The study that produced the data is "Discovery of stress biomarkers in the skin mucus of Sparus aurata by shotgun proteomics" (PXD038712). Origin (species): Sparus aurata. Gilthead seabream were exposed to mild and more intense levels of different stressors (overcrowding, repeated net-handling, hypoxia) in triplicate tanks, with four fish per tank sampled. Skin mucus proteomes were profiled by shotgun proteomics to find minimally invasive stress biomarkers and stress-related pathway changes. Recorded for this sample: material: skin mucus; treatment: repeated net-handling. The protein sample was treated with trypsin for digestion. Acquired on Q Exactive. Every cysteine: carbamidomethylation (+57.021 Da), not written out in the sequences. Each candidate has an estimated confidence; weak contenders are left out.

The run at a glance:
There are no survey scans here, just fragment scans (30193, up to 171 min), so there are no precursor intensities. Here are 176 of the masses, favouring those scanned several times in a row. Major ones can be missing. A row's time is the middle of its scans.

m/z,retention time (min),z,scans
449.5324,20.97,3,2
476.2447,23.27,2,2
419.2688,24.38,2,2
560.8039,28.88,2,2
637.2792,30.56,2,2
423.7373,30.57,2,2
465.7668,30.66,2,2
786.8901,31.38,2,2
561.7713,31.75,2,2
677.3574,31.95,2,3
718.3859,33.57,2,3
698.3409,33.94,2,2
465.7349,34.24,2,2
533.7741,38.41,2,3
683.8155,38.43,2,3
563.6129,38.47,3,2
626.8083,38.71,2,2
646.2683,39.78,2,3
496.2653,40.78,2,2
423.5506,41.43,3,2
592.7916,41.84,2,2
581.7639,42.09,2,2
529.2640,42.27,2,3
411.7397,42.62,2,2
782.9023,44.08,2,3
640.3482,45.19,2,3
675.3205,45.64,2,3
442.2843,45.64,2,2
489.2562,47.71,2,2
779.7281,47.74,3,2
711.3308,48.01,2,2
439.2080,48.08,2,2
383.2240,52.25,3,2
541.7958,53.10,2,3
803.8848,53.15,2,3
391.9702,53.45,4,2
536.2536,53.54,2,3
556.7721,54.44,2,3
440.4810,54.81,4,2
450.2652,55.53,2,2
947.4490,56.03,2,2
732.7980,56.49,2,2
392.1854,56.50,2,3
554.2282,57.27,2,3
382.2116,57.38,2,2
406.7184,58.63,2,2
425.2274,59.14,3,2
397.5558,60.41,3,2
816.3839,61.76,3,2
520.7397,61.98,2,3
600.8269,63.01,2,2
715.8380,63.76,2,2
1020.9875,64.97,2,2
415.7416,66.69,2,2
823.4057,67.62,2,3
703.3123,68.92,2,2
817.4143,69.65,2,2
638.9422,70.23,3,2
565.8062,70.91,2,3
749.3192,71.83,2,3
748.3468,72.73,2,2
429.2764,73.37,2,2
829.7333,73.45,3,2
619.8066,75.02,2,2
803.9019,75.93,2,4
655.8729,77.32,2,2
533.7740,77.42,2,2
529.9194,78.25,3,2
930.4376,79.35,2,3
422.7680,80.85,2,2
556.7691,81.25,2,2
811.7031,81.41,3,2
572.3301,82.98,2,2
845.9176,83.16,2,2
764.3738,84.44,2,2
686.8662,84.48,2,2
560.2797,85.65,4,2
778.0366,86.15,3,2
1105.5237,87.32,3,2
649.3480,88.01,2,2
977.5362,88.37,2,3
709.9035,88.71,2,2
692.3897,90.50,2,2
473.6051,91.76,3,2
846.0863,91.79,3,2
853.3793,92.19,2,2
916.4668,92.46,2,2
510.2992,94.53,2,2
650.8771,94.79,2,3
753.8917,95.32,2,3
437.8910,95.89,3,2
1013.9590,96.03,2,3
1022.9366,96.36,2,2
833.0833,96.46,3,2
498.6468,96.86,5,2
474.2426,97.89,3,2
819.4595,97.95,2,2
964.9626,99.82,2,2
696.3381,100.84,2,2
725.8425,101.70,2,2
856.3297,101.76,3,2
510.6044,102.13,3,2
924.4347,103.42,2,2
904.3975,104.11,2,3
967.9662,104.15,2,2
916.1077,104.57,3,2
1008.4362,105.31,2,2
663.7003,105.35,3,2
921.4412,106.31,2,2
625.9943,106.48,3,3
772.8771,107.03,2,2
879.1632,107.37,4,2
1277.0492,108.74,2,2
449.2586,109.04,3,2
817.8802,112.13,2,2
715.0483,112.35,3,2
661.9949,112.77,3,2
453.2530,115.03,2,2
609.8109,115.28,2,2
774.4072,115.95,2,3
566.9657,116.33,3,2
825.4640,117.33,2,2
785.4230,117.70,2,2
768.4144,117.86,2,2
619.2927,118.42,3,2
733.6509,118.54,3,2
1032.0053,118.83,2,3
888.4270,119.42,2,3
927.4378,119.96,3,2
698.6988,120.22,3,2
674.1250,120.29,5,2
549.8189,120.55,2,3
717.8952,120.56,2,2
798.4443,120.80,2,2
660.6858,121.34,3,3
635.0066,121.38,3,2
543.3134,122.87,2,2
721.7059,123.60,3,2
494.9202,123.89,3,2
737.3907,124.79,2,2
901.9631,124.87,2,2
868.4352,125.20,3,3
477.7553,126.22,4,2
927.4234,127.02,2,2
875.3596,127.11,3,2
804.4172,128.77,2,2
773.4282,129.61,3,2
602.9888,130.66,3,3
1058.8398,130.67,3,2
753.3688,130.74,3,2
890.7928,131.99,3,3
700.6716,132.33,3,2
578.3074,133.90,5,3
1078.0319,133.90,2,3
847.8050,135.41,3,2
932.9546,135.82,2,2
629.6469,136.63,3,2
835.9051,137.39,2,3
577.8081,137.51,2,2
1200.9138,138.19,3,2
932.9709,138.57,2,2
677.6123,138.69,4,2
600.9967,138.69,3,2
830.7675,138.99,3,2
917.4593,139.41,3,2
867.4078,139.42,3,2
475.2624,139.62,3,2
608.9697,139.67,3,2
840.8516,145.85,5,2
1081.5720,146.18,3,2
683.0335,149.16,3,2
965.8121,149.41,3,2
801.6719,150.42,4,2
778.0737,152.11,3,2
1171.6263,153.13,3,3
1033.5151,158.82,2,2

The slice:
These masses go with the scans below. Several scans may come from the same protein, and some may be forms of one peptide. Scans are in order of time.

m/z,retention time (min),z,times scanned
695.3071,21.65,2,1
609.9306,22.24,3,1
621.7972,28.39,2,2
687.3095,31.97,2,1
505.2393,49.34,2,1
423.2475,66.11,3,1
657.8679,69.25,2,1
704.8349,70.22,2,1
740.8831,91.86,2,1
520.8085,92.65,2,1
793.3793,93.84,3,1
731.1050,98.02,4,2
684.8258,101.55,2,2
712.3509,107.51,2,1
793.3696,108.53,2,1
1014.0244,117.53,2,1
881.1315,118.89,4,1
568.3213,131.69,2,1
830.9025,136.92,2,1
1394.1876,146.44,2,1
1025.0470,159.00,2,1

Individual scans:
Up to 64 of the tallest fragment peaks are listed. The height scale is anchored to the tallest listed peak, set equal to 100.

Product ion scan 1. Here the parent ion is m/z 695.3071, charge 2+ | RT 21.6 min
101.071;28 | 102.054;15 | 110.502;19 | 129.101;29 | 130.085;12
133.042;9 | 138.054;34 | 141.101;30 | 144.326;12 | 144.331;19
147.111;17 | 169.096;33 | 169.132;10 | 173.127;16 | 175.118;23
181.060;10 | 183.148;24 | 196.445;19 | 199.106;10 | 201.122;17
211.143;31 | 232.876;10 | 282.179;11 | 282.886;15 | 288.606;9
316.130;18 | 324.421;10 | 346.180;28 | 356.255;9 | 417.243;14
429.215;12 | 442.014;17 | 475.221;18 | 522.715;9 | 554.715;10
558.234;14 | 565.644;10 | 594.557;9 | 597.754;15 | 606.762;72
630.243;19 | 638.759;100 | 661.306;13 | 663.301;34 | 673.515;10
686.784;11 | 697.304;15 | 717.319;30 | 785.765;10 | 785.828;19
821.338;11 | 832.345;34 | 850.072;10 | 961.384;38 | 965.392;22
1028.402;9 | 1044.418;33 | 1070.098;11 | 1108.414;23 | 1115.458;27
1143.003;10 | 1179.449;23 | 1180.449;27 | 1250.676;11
Peptide: LPAM(ox)EDNQEGNR
ID confidence: 99%
Protein: Cystathionine beta-synthase (CBS, A0A671XCX4)
Peak assignments:
- 101.071: immonium Q
- 102.054: immonium E
- 175.118: y(1)
- 183.148: a(2)
- 211.143: b(2)
- 282.179: b(3)
- 316.130: internal PAM(ox)
- 346.180: y(3)
- 429.215: b(4)
- 475.221: y(4)
- 522.715: y(9)-CH4SO++
- 554.715: y(9)++
- 606.762: y(11)-CH4SO++
- 630.243: y(11)-NH3++
- 638.759: y(11)++
- 663.301: p-CH4SO++
- 686.784: p-NH3++
- 717.319: y(6)
- 832.345: y(7)
- 961.384: y(8)
- 1044.418: b(9)
- 1108.414: y(9)
- 1115.458: y(10)-CH4SO
- 1179.449: y(10)
- 1180.449: y(10) 13C

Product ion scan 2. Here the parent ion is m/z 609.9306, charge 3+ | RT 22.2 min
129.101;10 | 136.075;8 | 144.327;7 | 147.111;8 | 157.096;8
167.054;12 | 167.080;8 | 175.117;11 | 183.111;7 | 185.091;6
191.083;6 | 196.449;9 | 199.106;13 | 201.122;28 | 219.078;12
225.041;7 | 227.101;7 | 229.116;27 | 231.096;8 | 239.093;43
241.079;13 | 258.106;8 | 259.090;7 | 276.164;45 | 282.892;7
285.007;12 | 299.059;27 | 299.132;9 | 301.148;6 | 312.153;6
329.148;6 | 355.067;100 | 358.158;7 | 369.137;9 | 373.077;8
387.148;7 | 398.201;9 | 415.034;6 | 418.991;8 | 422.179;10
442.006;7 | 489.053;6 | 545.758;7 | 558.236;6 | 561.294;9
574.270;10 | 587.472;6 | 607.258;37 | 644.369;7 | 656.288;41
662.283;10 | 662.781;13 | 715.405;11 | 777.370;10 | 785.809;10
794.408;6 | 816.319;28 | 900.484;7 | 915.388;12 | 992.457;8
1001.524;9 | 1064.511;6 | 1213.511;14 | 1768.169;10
Peptide: VEEEQPSNVCPHCSR
ID confidence: 99%
Protein: PR/SET domain 2 (PRDM2, A0A671W6G3)
Peak assignments:
- 175.117: y(1)
- 201.122: a(2)
- 229.116: b(2)
- 299.132: internal PSN
- 301.148: internal SNV
- 358.158: b(3)
- 369.137: internal EEQ-H2O
- 387.148: internal EEQ
- 398.201: internal PSNV
- 422.179: y(3)
- 607.258: y(10)++
- 656.288: y(5)
- 662.283: y(11)-H2O++
- 662.781: y(11)-NH3++
- 816.319: y(6)
- 915.388: y(7)
- 1213.511: y(10)

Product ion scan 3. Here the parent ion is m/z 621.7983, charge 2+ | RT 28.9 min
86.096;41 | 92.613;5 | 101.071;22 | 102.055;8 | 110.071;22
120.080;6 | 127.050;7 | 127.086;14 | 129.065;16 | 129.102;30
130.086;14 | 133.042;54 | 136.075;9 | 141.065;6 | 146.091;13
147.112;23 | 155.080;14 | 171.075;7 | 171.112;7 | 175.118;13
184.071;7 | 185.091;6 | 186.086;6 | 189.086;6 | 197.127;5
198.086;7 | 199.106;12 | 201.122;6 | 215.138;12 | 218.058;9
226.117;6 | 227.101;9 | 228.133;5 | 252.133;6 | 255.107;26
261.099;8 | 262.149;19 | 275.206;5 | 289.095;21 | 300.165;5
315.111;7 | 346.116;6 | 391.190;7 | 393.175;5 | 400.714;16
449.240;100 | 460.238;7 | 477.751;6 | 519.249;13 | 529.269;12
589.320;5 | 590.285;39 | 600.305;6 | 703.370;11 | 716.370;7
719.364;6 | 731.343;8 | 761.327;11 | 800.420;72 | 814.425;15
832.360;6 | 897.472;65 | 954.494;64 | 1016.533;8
Peptide: AGCGPPLAQESR
ID confidence: 99%
Protein: Neural cell adhesion molecule L1-like protein (LOC115585484, A0A671VY04)
Peak assignments:
- 86.096: immonium L/I
- 101.071: a(2)
- 102.055: immonium E
- 127.086: internal GP-CO
- 129.065: b(2)
- 133.042: immonium C(cam)
- 155.080: internal GP
- 175.118: y(1)
- 218.058: internal GC
- 252.133: internal GPP
- 261.099: a(3)
- 262.149: y(2)
- 289.095: b(3)
- 315.111: internal CGP
- 346.116: b(4)
- 391.190: y(3)
- 400.714: y(7)++
- 449.240: y(8)++
- 477.751: y(9)++
- 519.249: y(4)
- 590.285: y(5)
- 703.370: y(6)
- 800.420: y(7)
- 897.472: y(8)
- 954.494: y(9)

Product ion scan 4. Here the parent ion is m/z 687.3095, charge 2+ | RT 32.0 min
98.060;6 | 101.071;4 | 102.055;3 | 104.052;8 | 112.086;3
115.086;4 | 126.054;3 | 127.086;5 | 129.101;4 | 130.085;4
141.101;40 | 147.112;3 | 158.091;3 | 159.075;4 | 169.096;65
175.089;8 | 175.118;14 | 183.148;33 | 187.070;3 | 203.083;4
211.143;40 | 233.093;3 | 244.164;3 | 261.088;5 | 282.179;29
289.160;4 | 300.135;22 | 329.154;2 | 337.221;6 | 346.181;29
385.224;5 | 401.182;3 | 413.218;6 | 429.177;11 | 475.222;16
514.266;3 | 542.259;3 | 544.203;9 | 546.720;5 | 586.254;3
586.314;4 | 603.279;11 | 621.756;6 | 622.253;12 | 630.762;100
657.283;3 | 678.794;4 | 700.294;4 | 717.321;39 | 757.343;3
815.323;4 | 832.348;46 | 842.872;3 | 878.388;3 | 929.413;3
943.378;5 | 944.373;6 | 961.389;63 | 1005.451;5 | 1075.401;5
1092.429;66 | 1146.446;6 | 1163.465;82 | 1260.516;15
Against scan 1, this peptide measures about 16.00 Da lighter. The peaks in common include scan 1's b(2), b(3), y(1), y(3), y(4), y(6), y(7) and y(8). Moved by the same mass, divided by the ion's charge: scan 1's b(4) to 413.218, y(9) to 1092.429, y(9)++ to 546.720, y(10) to 1163.465, y(11)++ to 630.762.
Peptide: LPAMEDNQEGNR
ID confidence: 99%
Protein: Cystathionine beta-synthase (CBS, A0A671XCX4)
Peak assignments:
- 101.071: immonium Q
- 102.055: immonium E
- 104.052: immonium M
- 112.086: immonium R-NH3
- 141.101: internal PA-CO
- 158.091: y(1)-NH3
- 159.075: internal EG-CO
- 169.096: internal PA
- 175.089: internal AM-CO
- 175.118: y(1)
- 183.148: a(2)
- 187.070: internal EG
- 203.083: internal AM
- 211.143: b(2)
- 233.093: internal ME-CO
- 261.088: internal ME
- 282.179: b(3)
- 289.160: y(2)
- 300.135: internal PAM
- 329.154: y(3)-NH3
- 346.181: y(3)
- 385.224: a(4)
- 413.218: b(4)
- 429.177: internal PAME
- 475.222: y(4)
- 514.266: a(5)
- 542.259: b(5)
- 544.203: internal PAMED
- 546.720: y(9)++
- 586.254: y(5)-NH3
- 603.279: y(5)
- 621.756: y(11)-H2O++
- 622.253: y(11)-NH3++
- 630.762: y(11)++
- 657.283: b(6)
- 678.794: p-NH3++
- 700.294: y(6)-NH3
- 717.321: y(6)
- 815.323: y(7)-NH3
- 832.348: y(7)
- 943.378: y(8)-H2O
- 961.389: y(8)
- 1075.401: y(9)-NH3
- 1092.429: y(9)
- 1146.446: y(10)-NH3
- 1163.465: y(10)
- 1260.516: y(11)

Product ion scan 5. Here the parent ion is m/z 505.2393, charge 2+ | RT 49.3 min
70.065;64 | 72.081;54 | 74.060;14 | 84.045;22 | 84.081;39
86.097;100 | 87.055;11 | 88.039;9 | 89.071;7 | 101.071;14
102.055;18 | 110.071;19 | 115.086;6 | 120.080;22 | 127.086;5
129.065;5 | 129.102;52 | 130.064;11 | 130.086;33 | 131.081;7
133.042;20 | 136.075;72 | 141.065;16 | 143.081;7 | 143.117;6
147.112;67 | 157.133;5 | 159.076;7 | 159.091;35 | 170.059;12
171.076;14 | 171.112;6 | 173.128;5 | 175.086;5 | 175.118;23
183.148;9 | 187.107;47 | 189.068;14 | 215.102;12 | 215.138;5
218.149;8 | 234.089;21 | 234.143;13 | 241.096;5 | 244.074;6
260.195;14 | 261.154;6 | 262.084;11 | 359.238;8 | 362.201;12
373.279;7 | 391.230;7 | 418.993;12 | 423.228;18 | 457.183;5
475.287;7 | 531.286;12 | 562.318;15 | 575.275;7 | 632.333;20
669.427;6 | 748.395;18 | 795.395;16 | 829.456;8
Peptide: CTWSLGASK
ID confidence: 90%
Protein: Cystathionine beta-synthase (CBS, A0A671XCX4)
Peak assignments:
- 74.060: immonium T
- 84.081: immonium K-NH3
- 86.097: immonium L/I
- 129.102: y(1)-H2O
- 130.086: y(1)-NH3
- 133.042: a(1)
- 147.112: y(1)
- 159.091: immonium W
- 234.089: a(2)
- 234.143: y(2)
- 244.074: b(2)-H2O
- 262.084: b(2)
- 362.201: y(4)
- 475.287: y(5)
- 562.318: y(6)
- 748.395: y(7)

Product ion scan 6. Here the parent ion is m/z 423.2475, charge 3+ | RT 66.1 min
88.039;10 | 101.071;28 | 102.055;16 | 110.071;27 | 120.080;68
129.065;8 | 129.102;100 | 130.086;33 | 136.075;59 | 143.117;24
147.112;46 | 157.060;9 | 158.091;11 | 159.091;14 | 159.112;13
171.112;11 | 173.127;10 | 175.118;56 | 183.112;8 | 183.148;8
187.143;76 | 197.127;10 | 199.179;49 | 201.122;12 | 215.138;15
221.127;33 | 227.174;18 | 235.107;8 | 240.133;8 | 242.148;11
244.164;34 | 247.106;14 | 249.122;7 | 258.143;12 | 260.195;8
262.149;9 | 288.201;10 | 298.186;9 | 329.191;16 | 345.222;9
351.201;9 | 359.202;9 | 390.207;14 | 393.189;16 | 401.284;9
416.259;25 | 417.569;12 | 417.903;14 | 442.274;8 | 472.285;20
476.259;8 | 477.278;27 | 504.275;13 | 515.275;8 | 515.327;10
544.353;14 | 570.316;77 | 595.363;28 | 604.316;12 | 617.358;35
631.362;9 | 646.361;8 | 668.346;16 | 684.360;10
Peptide: KWIRPDLPSR
ID confidence: 99%
Protein: Cystathionine beta-synthase (CBS, A0A671XCX4)
Peak assignments:
- 88.039: immonium D
- 158.091: b(2)++
- 159.091: immonium W
- 175.118: y(1)
- 262.149: y(2)
- 359.202: y(3)
- 390.207: b(6)-NH3++
- 417.569: p-NH3+++
- 417.903: p-NH3+++ 13C
- 472.285: y(4)
- 477.278: y(8)++
- 570.316: y(9)++
- 684.360: y(6)

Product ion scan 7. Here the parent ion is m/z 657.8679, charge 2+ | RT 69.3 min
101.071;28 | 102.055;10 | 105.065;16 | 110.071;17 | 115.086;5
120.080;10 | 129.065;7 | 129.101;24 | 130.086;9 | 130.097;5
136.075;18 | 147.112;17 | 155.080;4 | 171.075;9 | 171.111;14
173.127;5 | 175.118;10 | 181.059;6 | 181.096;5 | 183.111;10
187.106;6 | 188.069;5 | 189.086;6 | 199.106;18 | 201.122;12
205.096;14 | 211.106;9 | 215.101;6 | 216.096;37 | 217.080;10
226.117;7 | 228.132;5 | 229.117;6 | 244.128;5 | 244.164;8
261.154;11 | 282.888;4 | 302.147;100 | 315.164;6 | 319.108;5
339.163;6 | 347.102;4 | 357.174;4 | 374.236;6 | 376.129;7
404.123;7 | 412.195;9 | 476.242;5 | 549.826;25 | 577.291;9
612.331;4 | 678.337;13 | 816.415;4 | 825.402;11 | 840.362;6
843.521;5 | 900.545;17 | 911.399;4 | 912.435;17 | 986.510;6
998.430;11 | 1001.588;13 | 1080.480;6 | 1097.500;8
Peptide: TDPTGGTVVLLNK
ID confidence: 99%
Protein: Neural cell adhesion molecule L1-like protein (LOC115585484, A0A671VY04)
Peak assignments:
- 129.101: y(1)-H2O
- 130.086: y(1)-NH3
- 147.112: y(1)
- 189.086: a(2)
- 217.080: b(2)
- 244.128: y(2)-NH3
- 261.154: y(2)
- 374.236: y(3)
- 549.826: y(11)++
- 843.521: y(8)
- 900.545: y(9)
- 1001.588: y(10)

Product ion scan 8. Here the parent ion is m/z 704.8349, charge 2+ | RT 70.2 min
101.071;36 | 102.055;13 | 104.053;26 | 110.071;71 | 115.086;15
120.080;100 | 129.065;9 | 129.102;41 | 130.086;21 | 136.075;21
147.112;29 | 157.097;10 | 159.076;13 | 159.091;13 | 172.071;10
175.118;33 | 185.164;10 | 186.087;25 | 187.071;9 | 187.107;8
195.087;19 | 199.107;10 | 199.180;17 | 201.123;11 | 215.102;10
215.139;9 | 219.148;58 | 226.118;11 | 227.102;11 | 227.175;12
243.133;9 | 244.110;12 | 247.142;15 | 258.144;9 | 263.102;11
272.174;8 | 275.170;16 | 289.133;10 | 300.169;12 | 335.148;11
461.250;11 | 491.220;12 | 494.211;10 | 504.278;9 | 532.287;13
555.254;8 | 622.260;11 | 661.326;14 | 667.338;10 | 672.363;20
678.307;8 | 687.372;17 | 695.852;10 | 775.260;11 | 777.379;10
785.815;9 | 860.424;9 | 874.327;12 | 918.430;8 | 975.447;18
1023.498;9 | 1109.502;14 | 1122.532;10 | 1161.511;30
Peptide: VEIM(ox)ENKDGETK
ID confidence: 50%
Protein: Voltage-dependent L-type calcium channel subunit alpha (CACNA1D, A0A671YTB8), if the peptide is right
Peak assignments:
- 102.055: immonium E
- 104.053: immonium M
- 129.102: y(1)-H2O
- 130.086: y(1)-NH3
- 147.112: y(1)
- 201.123: a(2)
- 860.424: b(7)
- 975.447: b(8)
- 1161.511: b(10)

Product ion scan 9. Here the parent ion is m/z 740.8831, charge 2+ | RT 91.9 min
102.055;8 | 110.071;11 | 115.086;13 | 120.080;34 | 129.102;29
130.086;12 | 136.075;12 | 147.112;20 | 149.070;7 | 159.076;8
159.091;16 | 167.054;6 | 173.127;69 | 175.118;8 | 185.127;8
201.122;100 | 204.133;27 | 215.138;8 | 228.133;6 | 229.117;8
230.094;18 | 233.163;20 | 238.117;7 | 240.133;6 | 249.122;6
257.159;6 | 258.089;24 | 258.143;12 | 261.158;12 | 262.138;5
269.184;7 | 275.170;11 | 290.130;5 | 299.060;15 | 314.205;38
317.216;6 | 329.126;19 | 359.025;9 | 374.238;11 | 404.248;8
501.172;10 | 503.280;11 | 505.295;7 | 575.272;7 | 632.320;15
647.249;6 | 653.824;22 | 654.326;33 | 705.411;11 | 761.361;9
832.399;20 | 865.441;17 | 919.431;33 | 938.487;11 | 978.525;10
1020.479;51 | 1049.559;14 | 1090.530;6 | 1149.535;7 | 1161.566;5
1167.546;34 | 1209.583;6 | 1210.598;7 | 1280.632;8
Peptide: SLLFTSAEEEVQK
ID confidence: 99%
Protein: Carbonic anhydrase (CA5B, A0A671UV44)
Peak assignments:
- 102.055: immonium E
- 120.080: immonium F
- 129.102: y(1)-H2O
- 130.086: y(1)-NH3
- 147.112: y(1)
- 159.076: internal SA
- 173.127: a(2)
- 201.122: b(2)
- 228.133: internal VQ
- 229.117: internal EV
- 233.163: internal LF-CO
- 249.122: internal FT
- 257.159: y(2)-H2O
- 258.143: y(2)-NH3
- 261.158: internal LF
- 275.170: y(2)
- 314.205: b(3)
- 374.238: y(3)
- 503.280: y(4)
- 575.272: y(10)-H2O++
- 632.320: y(5)
- 761.361: y(6)
- 832.399: y(7)
- 919.431: y(8)
- 1020.479: y(9)
- 1149.535: y(10)-H2O
- 1167.546: y(10)
- 1280.632: y(11)

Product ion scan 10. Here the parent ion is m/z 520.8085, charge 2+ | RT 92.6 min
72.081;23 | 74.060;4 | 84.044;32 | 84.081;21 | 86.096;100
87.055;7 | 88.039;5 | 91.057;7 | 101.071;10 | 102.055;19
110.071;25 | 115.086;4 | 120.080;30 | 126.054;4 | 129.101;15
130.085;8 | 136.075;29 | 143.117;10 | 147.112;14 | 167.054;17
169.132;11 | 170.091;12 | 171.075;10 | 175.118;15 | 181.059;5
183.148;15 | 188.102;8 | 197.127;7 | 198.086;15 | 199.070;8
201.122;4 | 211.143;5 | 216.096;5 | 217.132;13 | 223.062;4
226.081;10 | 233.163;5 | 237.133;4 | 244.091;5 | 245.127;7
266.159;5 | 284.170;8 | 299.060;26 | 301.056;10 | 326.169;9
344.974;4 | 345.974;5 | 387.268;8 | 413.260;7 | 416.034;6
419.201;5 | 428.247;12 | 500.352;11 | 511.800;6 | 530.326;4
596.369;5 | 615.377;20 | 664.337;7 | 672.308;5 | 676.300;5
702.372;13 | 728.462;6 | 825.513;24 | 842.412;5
Peptide: QSPIDIIVR
ID confidence: 99%
Protein: Carbonic anhydrase (CA5B, A0A671UV44)
Peak assignments:
- 72.081: immonium V
- 84.044: immonium Q-NH3
- 86.096: immonium L/I
- 88.039: immonium D
- 101.071: a(1)
- 175.118: y(1)
- 188.102: a(2)
- 198.086: b(2)-H2O
- 199.070: b(2)-NH3
- 216.096: b(2)
- 326.169: internal PID
- 387.268: y(3)
- 413.260: y(7)++
- 500.352: y(4)
- 511.800: p-H2O++
- 615.377: y(5)
- 728.462: y(6)
- 825.513: y(7)

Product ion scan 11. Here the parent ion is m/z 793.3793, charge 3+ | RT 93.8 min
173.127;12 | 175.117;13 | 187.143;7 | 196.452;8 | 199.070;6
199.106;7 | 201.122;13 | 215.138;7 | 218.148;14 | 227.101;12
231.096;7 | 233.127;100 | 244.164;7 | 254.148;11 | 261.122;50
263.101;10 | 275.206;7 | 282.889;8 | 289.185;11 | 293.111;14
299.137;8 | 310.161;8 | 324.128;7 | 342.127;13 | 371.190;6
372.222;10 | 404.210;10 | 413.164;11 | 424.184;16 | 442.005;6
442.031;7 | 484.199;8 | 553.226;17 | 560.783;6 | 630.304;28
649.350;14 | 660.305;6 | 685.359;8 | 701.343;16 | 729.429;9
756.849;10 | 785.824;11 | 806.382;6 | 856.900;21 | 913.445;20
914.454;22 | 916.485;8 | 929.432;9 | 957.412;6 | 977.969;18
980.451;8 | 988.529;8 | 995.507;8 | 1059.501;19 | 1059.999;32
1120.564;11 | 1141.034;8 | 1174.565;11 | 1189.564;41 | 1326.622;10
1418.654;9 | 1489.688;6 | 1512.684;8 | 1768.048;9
Peptide: unknown

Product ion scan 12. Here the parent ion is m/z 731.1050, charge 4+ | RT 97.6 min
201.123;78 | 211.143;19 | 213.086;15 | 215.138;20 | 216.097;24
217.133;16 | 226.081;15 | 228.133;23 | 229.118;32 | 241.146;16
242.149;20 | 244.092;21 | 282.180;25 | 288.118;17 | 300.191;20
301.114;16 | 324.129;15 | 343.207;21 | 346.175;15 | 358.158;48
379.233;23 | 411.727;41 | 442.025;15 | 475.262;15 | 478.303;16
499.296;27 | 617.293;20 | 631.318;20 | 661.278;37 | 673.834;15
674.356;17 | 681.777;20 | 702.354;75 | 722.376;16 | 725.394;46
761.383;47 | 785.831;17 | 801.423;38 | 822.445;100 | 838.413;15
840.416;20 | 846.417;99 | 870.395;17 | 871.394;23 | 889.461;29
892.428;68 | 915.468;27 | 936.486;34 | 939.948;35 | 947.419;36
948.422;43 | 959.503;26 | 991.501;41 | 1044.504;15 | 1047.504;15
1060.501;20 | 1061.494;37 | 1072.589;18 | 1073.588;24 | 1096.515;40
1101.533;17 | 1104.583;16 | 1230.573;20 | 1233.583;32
Peptide: EGHPPIAVNEGEPFTLHCNPPEGVAPR
ID confidence: 99%
Protein: Neural cell adhesion molecule L1-like protein (LOC115585484, A0A671VY04)
Peak assignments:
- 228.133: internal GVA
- 282.180: internal PIA
- 301.114: internal NEG
- 324.129: b(3)
- 343.207: y(3)
- 346.175: internal PFT
- 379.233: internal PPIA
- 411.727: y(8)++
- 478.303: internal PPIAV
- 499.296: y(5)
- 617.293: y(11)++
- 631.318: b(6)
- 673.834: y(12)++
- 674.356: a(7)
- 702.354: b(7)
- 725.394: y(7)
- 801.423: b(8)
- 822.445: y(8)
- 846.417: y(15)++
- 915.468: b(9)
- 936.486: y(9)
- 1044.504: b(10)
- 1096.515: y(10)
- 1101.533: b(11)
- 1230.573: b(12)
- 1233.583: y(11)

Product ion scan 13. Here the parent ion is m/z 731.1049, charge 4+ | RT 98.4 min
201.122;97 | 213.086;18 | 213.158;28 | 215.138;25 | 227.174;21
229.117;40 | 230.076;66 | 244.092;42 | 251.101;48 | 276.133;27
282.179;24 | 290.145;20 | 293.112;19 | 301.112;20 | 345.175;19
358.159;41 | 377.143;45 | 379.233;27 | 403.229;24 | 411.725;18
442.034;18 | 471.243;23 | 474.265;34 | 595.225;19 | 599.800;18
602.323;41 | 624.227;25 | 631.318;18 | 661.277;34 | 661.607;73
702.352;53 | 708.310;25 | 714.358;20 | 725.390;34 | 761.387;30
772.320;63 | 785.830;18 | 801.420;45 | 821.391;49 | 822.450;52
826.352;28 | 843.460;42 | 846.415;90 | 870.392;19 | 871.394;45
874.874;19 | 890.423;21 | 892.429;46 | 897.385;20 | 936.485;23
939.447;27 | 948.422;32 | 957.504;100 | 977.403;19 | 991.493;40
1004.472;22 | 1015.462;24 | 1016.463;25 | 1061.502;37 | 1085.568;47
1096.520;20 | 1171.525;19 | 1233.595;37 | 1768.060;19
The same precursor as scan 12. Shared peaks include scan 12's b(7), b(8), y(7), y(8), y(8)++, y(9), y(10) and y(15)++.
Peptide: EGHPPIAVNEGEPFTLHCNPPEGVAPR
ID confidence: 90%
Protein: Neural cell adhesion molecule L1-like protein (LOC115585484, A0A671VY04)
Peak assignments:
- 411.725: y(8)++
- 631.318: b(6)
- 702.352: b(7)
- 725.390: y(7)
- 801.420: b(8)
- 822.450: y(8)
- 846.415: y(15)++
- 936.485: y(9)
- 939.447: y(17)++
- 1096.520: y(10)

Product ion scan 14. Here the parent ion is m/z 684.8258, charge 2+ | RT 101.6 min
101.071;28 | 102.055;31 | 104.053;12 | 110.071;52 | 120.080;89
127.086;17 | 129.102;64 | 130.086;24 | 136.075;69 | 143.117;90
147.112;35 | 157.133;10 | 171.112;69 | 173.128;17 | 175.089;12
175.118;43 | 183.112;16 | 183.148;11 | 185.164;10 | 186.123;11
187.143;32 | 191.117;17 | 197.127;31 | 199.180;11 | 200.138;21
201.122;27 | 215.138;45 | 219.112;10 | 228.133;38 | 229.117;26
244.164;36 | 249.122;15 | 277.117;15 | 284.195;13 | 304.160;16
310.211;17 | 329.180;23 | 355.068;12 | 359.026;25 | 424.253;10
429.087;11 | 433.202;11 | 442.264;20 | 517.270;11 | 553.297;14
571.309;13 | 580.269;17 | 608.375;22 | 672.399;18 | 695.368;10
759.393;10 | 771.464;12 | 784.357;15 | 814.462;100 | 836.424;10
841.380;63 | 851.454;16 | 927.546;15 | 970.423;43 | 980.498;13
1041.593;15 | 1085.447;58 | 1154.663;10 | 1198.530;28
Peptide: AVLDEGGFFEER
ID confidence: 99%
Protein: PDZ and LIM domain protein 7 (PDLIM7, A0A671UTD6)
Peak assignments:
- 102.055: immonium E
- 120.080: immonium F
- 143.117: a(2)
- 171.112: b(2)
- 175.118: y(1)
- 284.195: b(3)
- 304.160: y(2)
- 433.202: y(3)
- 580.269: y(4)
- 784.357: y(6)
- 841.380: y(7)
- 970.423: y(8)
- 1085.447: y(9)
- 1198.530: y(10)

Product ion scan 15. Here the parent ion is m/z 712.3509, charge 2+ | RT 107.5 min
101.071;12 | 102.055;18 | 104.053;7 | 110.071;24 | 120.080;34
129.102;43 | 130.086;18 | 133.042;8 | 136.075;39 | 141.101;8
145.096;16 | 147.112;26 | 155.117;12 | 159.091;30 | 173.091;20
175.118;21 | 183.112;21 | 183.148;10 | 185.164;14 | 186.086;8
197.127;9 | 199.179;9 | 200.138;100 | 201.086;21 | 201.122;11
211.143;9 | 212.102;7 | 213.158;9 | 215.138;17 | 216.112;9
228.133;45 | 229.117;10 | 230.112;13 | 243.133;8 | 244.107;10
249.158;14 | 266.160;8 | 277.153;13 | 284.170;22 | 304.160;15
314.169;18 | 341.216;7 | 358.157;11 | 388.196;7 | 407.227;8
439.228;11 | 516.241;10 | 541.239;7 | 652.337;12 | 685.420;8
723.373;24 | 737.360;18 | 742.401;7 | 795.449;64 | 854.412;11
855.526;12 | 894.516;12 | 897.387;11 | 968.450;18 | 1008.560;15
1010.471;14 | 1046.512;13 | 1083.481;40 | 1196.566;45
Peptide: NILDNMANVTYR
ID confidence: 99%
Protein: Pre-mRNA-processing factor 40 homolog A (PRPF40A, A0A671YW23)
Peak assignments:
- 104.053: immonium M
- 136.075: immonium Y
- 175.118: y(1)
- 200.138: a(2)
- 228.133: b(2)
- 341.216: b(3)
- 439.228: y(3)
- 652.337: y(5)
- 723.373: y(6)
- 854.412: y(7)
- 968.450: y(8)
- 1083.481: y(9)
- 1196.566: y(10)

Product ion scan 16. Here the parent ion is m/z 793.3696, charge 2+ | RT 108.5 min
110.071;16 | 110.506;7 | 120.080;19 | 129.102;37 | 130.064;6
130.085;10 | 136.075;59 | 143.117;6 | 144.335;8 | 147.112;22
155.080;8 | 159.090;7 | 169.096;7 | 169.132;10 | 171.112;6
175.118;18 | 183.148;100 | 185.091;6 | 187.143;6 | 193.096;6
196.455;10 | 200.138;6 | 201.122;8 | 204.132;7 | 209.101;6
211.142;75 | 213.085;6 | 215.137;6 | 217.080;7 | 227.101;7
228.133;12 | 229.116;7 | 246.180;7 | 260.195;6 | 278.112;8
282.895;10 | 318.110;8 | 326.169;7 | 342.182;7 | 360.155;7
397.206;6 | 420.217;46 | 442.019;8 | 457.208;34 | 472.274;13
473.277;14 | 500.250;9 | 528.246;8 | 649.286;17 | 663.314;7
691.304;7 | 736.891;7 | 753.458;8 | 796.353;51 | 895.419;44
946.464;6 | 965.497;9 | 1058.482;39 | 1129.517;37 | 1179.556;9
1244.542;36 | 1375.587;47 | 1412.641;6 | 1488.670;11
Peptide: PLMDAYVFNDGSTR
ID confidence: 99%
Protein: Tumor susceptibility 101a (tsg101a, A0A671Y0A4)
Peak assignments:
- 120.080: immonium F
- 136.075: immonium Y
- 175.118: y(1)
- 183.148: a(2)
- 211.142: b(2)
- 318.110: internal MDA
- 342.182: b(3)
- 360.155: internal LMD
- 420.217: y(4)
- 457.208: b(4)
- 500.250: a(5)
- 528.246: b(5)
- 649.286: y(6)
- 663.314: a(6)
- 691.304: b(6)
- 796.353: y(7)
- 895.419: y(8)
- 1058.482: y(9)
- 1129.517: y(10)
- 1244.542: y(11)
- 1375.587: y(12)
- 1488.670: y(13)

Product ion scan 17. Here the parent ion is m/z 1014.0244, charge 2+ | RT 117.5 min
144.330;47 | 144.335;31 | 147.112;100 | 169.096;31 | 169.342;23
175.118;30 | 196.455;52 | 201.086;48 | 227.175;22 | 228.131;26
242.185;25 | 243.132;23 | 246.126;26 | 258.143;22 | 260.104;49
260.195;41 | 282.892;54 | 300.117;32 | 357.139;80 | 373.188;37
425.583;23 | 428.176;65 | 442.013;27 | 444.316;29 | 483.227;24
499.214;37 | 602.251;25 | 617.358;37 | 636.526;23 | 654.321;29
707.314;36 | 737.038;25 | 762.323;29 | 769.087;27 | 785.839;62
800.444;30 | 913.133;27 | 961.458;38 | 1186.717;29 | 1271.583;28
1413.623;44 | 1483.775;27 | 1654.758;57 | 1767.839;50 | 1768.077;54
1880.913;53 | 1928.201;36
Peptide: (ac)-AEGGAADLDTQRGEVAALLK
ID confidence: 90%
Protein: Ubiquitin carboxyl-terminal hydrolase 15 (USP15, A0A671TSP2)
Peak assignments:
- 147.112: y(1)
- 242.185: y(2)-H2O
- 260.195: y(2)
- 300.117: b(3)
- 357.139: b(4)
- 428.176: b(5)
- 444.316: y(4)
- 499.214: b(6)
- 707.314: b(14)++
- 1413.623: b(14)
- 1654.758: b(17)
- 1767.839: b(18)
- 1880.913: b(19)

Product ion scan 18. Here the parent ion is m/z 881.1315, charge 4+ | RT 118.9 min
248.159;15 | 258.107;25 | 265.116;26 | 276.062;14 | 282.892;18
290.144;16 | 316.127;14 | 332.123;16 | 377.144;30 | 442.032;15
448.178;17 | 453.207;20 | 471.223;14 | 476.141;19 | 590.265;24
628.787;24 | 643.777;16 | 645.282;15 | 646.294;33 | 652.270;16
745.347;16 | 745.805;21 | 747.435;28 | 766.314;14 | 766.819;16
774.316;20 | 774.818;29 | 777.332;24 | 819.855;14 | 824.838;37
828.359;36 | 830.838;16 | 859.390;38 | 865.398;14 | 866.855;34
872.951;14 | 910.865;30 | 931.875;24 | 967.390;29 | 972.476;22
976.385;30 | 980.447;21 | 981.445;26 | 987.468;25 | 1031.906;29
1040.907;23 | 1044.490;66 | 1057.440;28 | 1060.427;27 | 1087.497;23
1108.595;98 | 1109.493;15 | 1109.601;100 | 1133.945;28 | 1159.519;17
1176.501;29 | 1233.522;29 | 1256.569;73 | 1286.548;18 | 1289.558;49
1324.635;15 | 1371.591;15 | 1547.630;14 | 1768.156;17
Peptide: IEHTYTGGLDSDLGEAMAECDPDGPLMCHTTK
ID confidence: 99%
Protein: 116 kDa U5 small nuclear ribonucleoprotein component (EFTUD2, A0A671W2B2)
Peak assignments:
- 248.159: y(2)
- 258.107: internal GEA
- 332.123: internal EAM
- 476.141: internal AECD
- 628.787: y(11)++
- 645.282: b(12)++
- 646.294: y(5)
- 745.347: b(6)
- 766.314: y(13)++
- 766.819: y(13)++ 13C
- 777.332: y(6)
- 830.838: y(14)++
- 859.390: b(8)
- 931.875: y(16)++
- 967.390: y(17)++
- 972.476: b(9)
- 987.468: y(8)
- 1031.906: y(18)++
- 1044.490: y(9)
- 1060.427: y(19)++
- 1087.497: b(10)
- 1159.519: y(10)
- 1256.569: y(11)
- 1289.558: b(12)
- 1371.591: y(12)

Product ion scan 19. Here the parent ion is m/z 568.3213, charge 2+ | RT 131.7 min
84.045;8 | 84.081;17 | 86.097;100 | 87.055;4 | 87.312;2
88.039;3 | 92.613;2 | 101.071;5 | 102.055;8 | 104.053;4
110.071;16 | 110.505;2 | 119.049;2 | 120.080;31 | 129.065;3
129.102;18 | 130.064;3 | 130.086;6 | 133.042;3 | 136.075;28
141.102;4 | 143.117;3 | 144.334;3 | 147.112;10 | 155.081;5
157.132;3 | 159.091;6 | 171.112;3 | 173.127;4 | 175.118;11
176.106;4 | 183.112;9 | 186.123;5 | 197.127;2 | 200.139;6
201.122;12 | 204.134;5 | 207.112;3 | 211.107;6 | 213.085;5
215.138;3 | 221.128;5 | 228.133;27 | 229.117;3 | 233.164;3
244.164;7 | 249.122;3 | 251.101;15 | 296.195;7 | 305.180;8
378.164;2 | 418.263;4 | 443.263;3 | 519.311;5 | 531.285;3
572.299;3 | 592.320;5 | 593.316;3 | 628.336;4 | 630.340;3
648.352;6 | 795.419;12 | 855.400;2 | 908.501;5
Peptide: LNIFETLTGK
ID confidence: 99%
Protein: Vitellogenin domain-containing protein (apobb.1, A0A671W882)
Peak assignments:
- 84.045: immonium E-H2O
- 84.081: immonium K-NH3
- 86.097: immonium L/I
- 87.055: immonium N
- 102.055: immonium E
- 120.080: immonium F
- 129.102: y(1)-H2O
- 130.086: y(1)-NH3
- 147.112: y(1)
- 186.123: y(2)-H2O
- 197.127: internal TL-H2O
- 200.139: a(2)
- 204.134: y(2)
- 211.107: b(2)-NH3
- 215.138: internal TL
- 228.133: b(2)
- 305.180: y(3)
- 378.164: internal FET
- 418.263: y(4)
- 519.311: y(5)
- 630.340: y(6)-H2O
- 648.352: y(6)
- 795.419: y(7)
- 908.501: y(8)

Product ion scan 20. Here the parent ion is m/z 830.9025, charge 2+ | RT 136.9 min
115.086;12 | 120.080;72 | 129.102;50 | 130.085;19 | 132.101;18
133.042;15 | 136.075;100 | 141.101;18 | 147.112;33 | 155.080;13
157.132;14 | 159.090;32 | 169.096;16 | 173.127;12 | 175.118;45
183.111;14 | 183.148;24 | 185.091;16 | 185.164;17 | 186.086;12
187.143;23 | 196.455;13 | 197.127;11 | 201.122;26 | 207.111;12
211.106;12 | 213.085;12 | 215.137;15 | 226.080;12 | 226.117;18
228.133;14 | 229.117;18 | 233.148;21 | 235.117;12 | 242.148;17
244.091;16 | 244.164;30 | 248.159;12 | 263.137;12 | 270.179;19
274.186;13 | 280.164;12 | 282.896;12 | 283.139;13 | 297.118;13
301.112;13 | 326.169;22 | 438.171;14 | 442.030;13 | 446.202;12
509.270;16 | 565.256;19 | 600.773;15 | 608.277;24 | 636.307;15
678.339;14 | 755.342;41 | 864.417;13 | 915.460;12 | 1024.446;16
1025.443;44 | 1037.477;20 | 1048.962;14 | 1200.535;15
Peptide: DGHQGLFPANYVETI
ID confidence: 99%
Protein: Drebrin (si:dkey-40c11.2, A0A671Y814)
Peak assignments:
- 120.080: immonium F
- 132.101: y(1)
- 136.075: immonium Y
- 215.137: y(2)-H2O
- 233.148: y(2)
- 283.139: internal PAN
- 438.171: b(4)
- 446.202: internal PANY
- 600.773: b(11)++
- 608.277: b(6)
- 755.342: b(7)
- 1037.477: b(10)
- 1200.535: b(11)

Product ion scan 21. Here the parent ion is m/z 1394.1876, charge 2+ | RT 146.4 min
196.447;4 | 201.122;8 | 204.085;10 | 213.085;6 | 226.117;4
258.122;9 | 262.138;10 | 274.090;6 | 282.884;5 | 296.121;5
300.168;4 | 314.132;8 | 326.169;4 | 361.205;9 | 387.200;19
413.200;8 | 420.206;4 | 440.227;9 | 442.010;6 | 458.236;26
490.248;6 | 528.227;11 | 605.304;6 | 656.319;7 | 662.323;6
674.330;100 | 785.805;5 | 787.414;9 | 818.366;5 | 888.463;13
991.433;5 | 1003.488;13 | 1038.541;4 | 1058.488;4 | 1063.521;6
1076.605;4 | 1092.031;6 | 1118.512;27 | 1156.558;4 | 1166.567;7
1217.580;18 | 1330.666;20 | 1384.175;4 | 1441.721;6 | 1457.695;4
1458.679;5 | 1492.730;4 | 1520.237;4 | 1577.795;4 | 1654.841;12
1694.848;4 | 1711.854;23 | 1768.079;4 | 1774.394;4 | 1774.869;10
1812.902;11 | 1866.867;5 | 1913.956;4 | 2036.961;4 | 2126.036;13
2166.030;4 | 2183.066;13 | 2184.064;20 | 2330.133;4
Peptide: SIWAFGPDTTGPNILVDDTLPSEVDK
ID confidence: 99%
Protein: 116 kDa U5 small nuclear ribonucleoprotein component (EFTUD2, A0A671W2B2)
Peak assignments:
- 201.122: b(2)
- 213.085: internal PD
- 258.122: internal WA
- 262.138: y(2)
- 296.121: internal PDT-H2O
- 300.168: internal IW
- 314.132: internal PDT
- 361.205: y(3)
- 387.200: b(3)
- 413.200: internal PSEV
- 440.227: b(4)-H2O
- 458.236: b(4)
- 490.248: y(4)
- 528.227: internal PSEVD
- 605.304: b(5)
- 656.319: y(6)-H2O
- 662.323: b(6)
- 674.330: y(6)
- 787.414: y(7)
- 888.463: y(8)
- 1003.488: y(9)
- 1058.488: b(10)-H2O
- 1063.521: y(20)++
- 1092.031: y(21)++
- 1118.512: y(10)
- 1156.558: y(22)-H2O++
- 1217.580: y(11)
- 1330.666: y(12)
- 1457.695: b(14)
- 1654.841: y(15)
- 1694.848: y(16)-NH3
- 1711.854: y(16)
- 1812.902: y(17)
- 1913.956: y(18)
- 2126.036: y(20)
- 2166.030: y(21)-NH3
- 2183.066: y(21)
- 2184.064: y(21) 13C
- 2330.133: y(22)

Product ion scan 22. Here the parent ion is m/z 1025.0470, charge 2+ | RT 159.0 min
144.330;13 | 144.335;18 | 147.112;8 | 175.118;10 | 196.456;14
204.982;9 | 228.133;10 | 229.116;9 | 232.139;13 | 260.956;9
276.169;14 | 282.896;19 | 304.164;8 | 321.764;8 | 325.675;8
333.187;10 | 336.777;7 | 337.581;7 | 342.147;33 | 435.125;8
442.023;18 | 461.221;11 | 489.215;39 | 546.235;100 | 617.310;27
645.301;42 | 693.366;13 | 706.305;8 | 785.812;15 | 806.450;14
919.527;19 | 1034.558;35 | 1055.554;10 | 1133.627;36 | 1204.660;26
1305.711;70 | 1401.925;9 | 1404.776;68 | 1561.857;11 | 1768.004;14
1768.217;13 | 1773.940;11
Peptide: (pyro)-QMVFGVVTAVDLLNFVTGR
ID confidence: 99%
Protein: Cystathionine beta-synthase (CBS, A0A671XCX4)
Peak assignments:
- 175.118: y(1)
- 228.133: internal LN
- 229.116: internal DL
- 232.139: y(2)
- 304.164: internal VFG
- 333.187: y(3)
- 342.147: b(3)
- 461.221: a(4)
- 489.215: b(4)
- 546.235: b(5)
- 617.310: a(6)
- 645.301: b(6)
- 693.366: y(6)
- 806.450: y(7)
- 919.527: y(8)
- 1034.558: y(9)
- 1133.627: y(10)
- 1204.660: y(11)
- 1305.711: y(12)
- 1404.776: y(13)

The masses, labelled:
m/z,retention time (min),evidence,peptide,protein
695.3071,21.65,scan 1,LPAM(ox)EDNQEGNR,CBS
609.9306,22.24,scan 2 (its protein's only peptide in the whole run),VEEEQPSNVCPHCSR,PRDM2 (rests on one peptide)
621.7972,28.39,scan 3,AGCGPPLAQESR,Neural cell adhesion molecule L1-like protein (A0A671VY04)
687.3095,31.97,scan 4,LPAMEDNQEGNR,CBS
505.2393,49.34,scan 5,CTWSLGASK,CBS
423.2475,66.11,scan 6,KWIRPDLPSR,CBS
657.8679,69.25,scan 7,TDPTGGTVVLLNK,Neural cell adhesion molecule L1-like protein (A0A671VY04)
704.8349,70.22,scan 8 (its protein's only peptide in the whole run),VEIM(ox)ENKDGETK (uncertain),"CACNA1D, if the peptide is right (rests on one peptide)"
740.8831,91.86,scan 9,SLLFTSAEEEVQK,CA5B
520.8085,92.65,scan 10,QSPIDIIVR,CA5B
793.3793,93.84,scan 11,unassigned,-
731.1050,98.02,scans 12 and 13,EGHPPIAVNEGEPFTLHCNPPEGVAPR,Neural cell adhesion molecule L1-like protein (A0A671VY04)
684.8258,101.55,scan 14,AVLDEGGFFEER,PDLIM7
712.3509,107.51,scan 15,NILDNMANVTYR,PRPF40A
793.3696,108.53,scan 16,PLMDAYVFNDGSTR,tsg101a
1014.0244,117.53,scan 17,(ac)-AEGGAADLDTQRGEVAALLK,USP15
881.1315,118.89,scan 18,IEHTYTGGLDSDLGEAMAECDPDGPLMCHTTK,EFTUD2
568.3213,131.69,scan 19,LNIFETLTGK,apobb.1
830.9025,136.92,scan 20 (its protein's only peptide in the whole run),DGHQGLFPANYVETI,si:dkey-40c11.2 (rests on one peptide)
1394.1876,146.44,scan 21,SIWAFGPDTTGPNILVDDTLPSEVDK,EFTUD2
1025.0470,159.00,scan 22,(pyro)-QMVFGVVTAVDLLNFVTGR,CBS

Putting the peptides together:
- Scans 1, 4, 5, 6 and 22: 4 peptides of Cystathionine beta-synthase (CBS, A0A671XCX4). These scans cover residues 41-52, 66-84 and 564-582 of its 597 residues.
- Scans 3, 7, 12 and 13: 3 peptides of Neural cell adhesion molecule L1-like protein (LOC115585484, A0A671VY04). These scans cover residues 84-96, 134-160 and 1005-1016 of its 1286 residues.
- Scans 9 and 10: 2 peptides of Carbonic anhydrase (CA5B, A0A671UV44). These scans cover residues 64-72 and 265-277 of its 315 residues.
- Scans 18 and 21: 2 peptides of 116 kDa U5 small nuclear ribonucleoprotein component (EFTUD2, A0A671W2B2). These scans cover residues 448-479 and 730-755 of its 971 residues.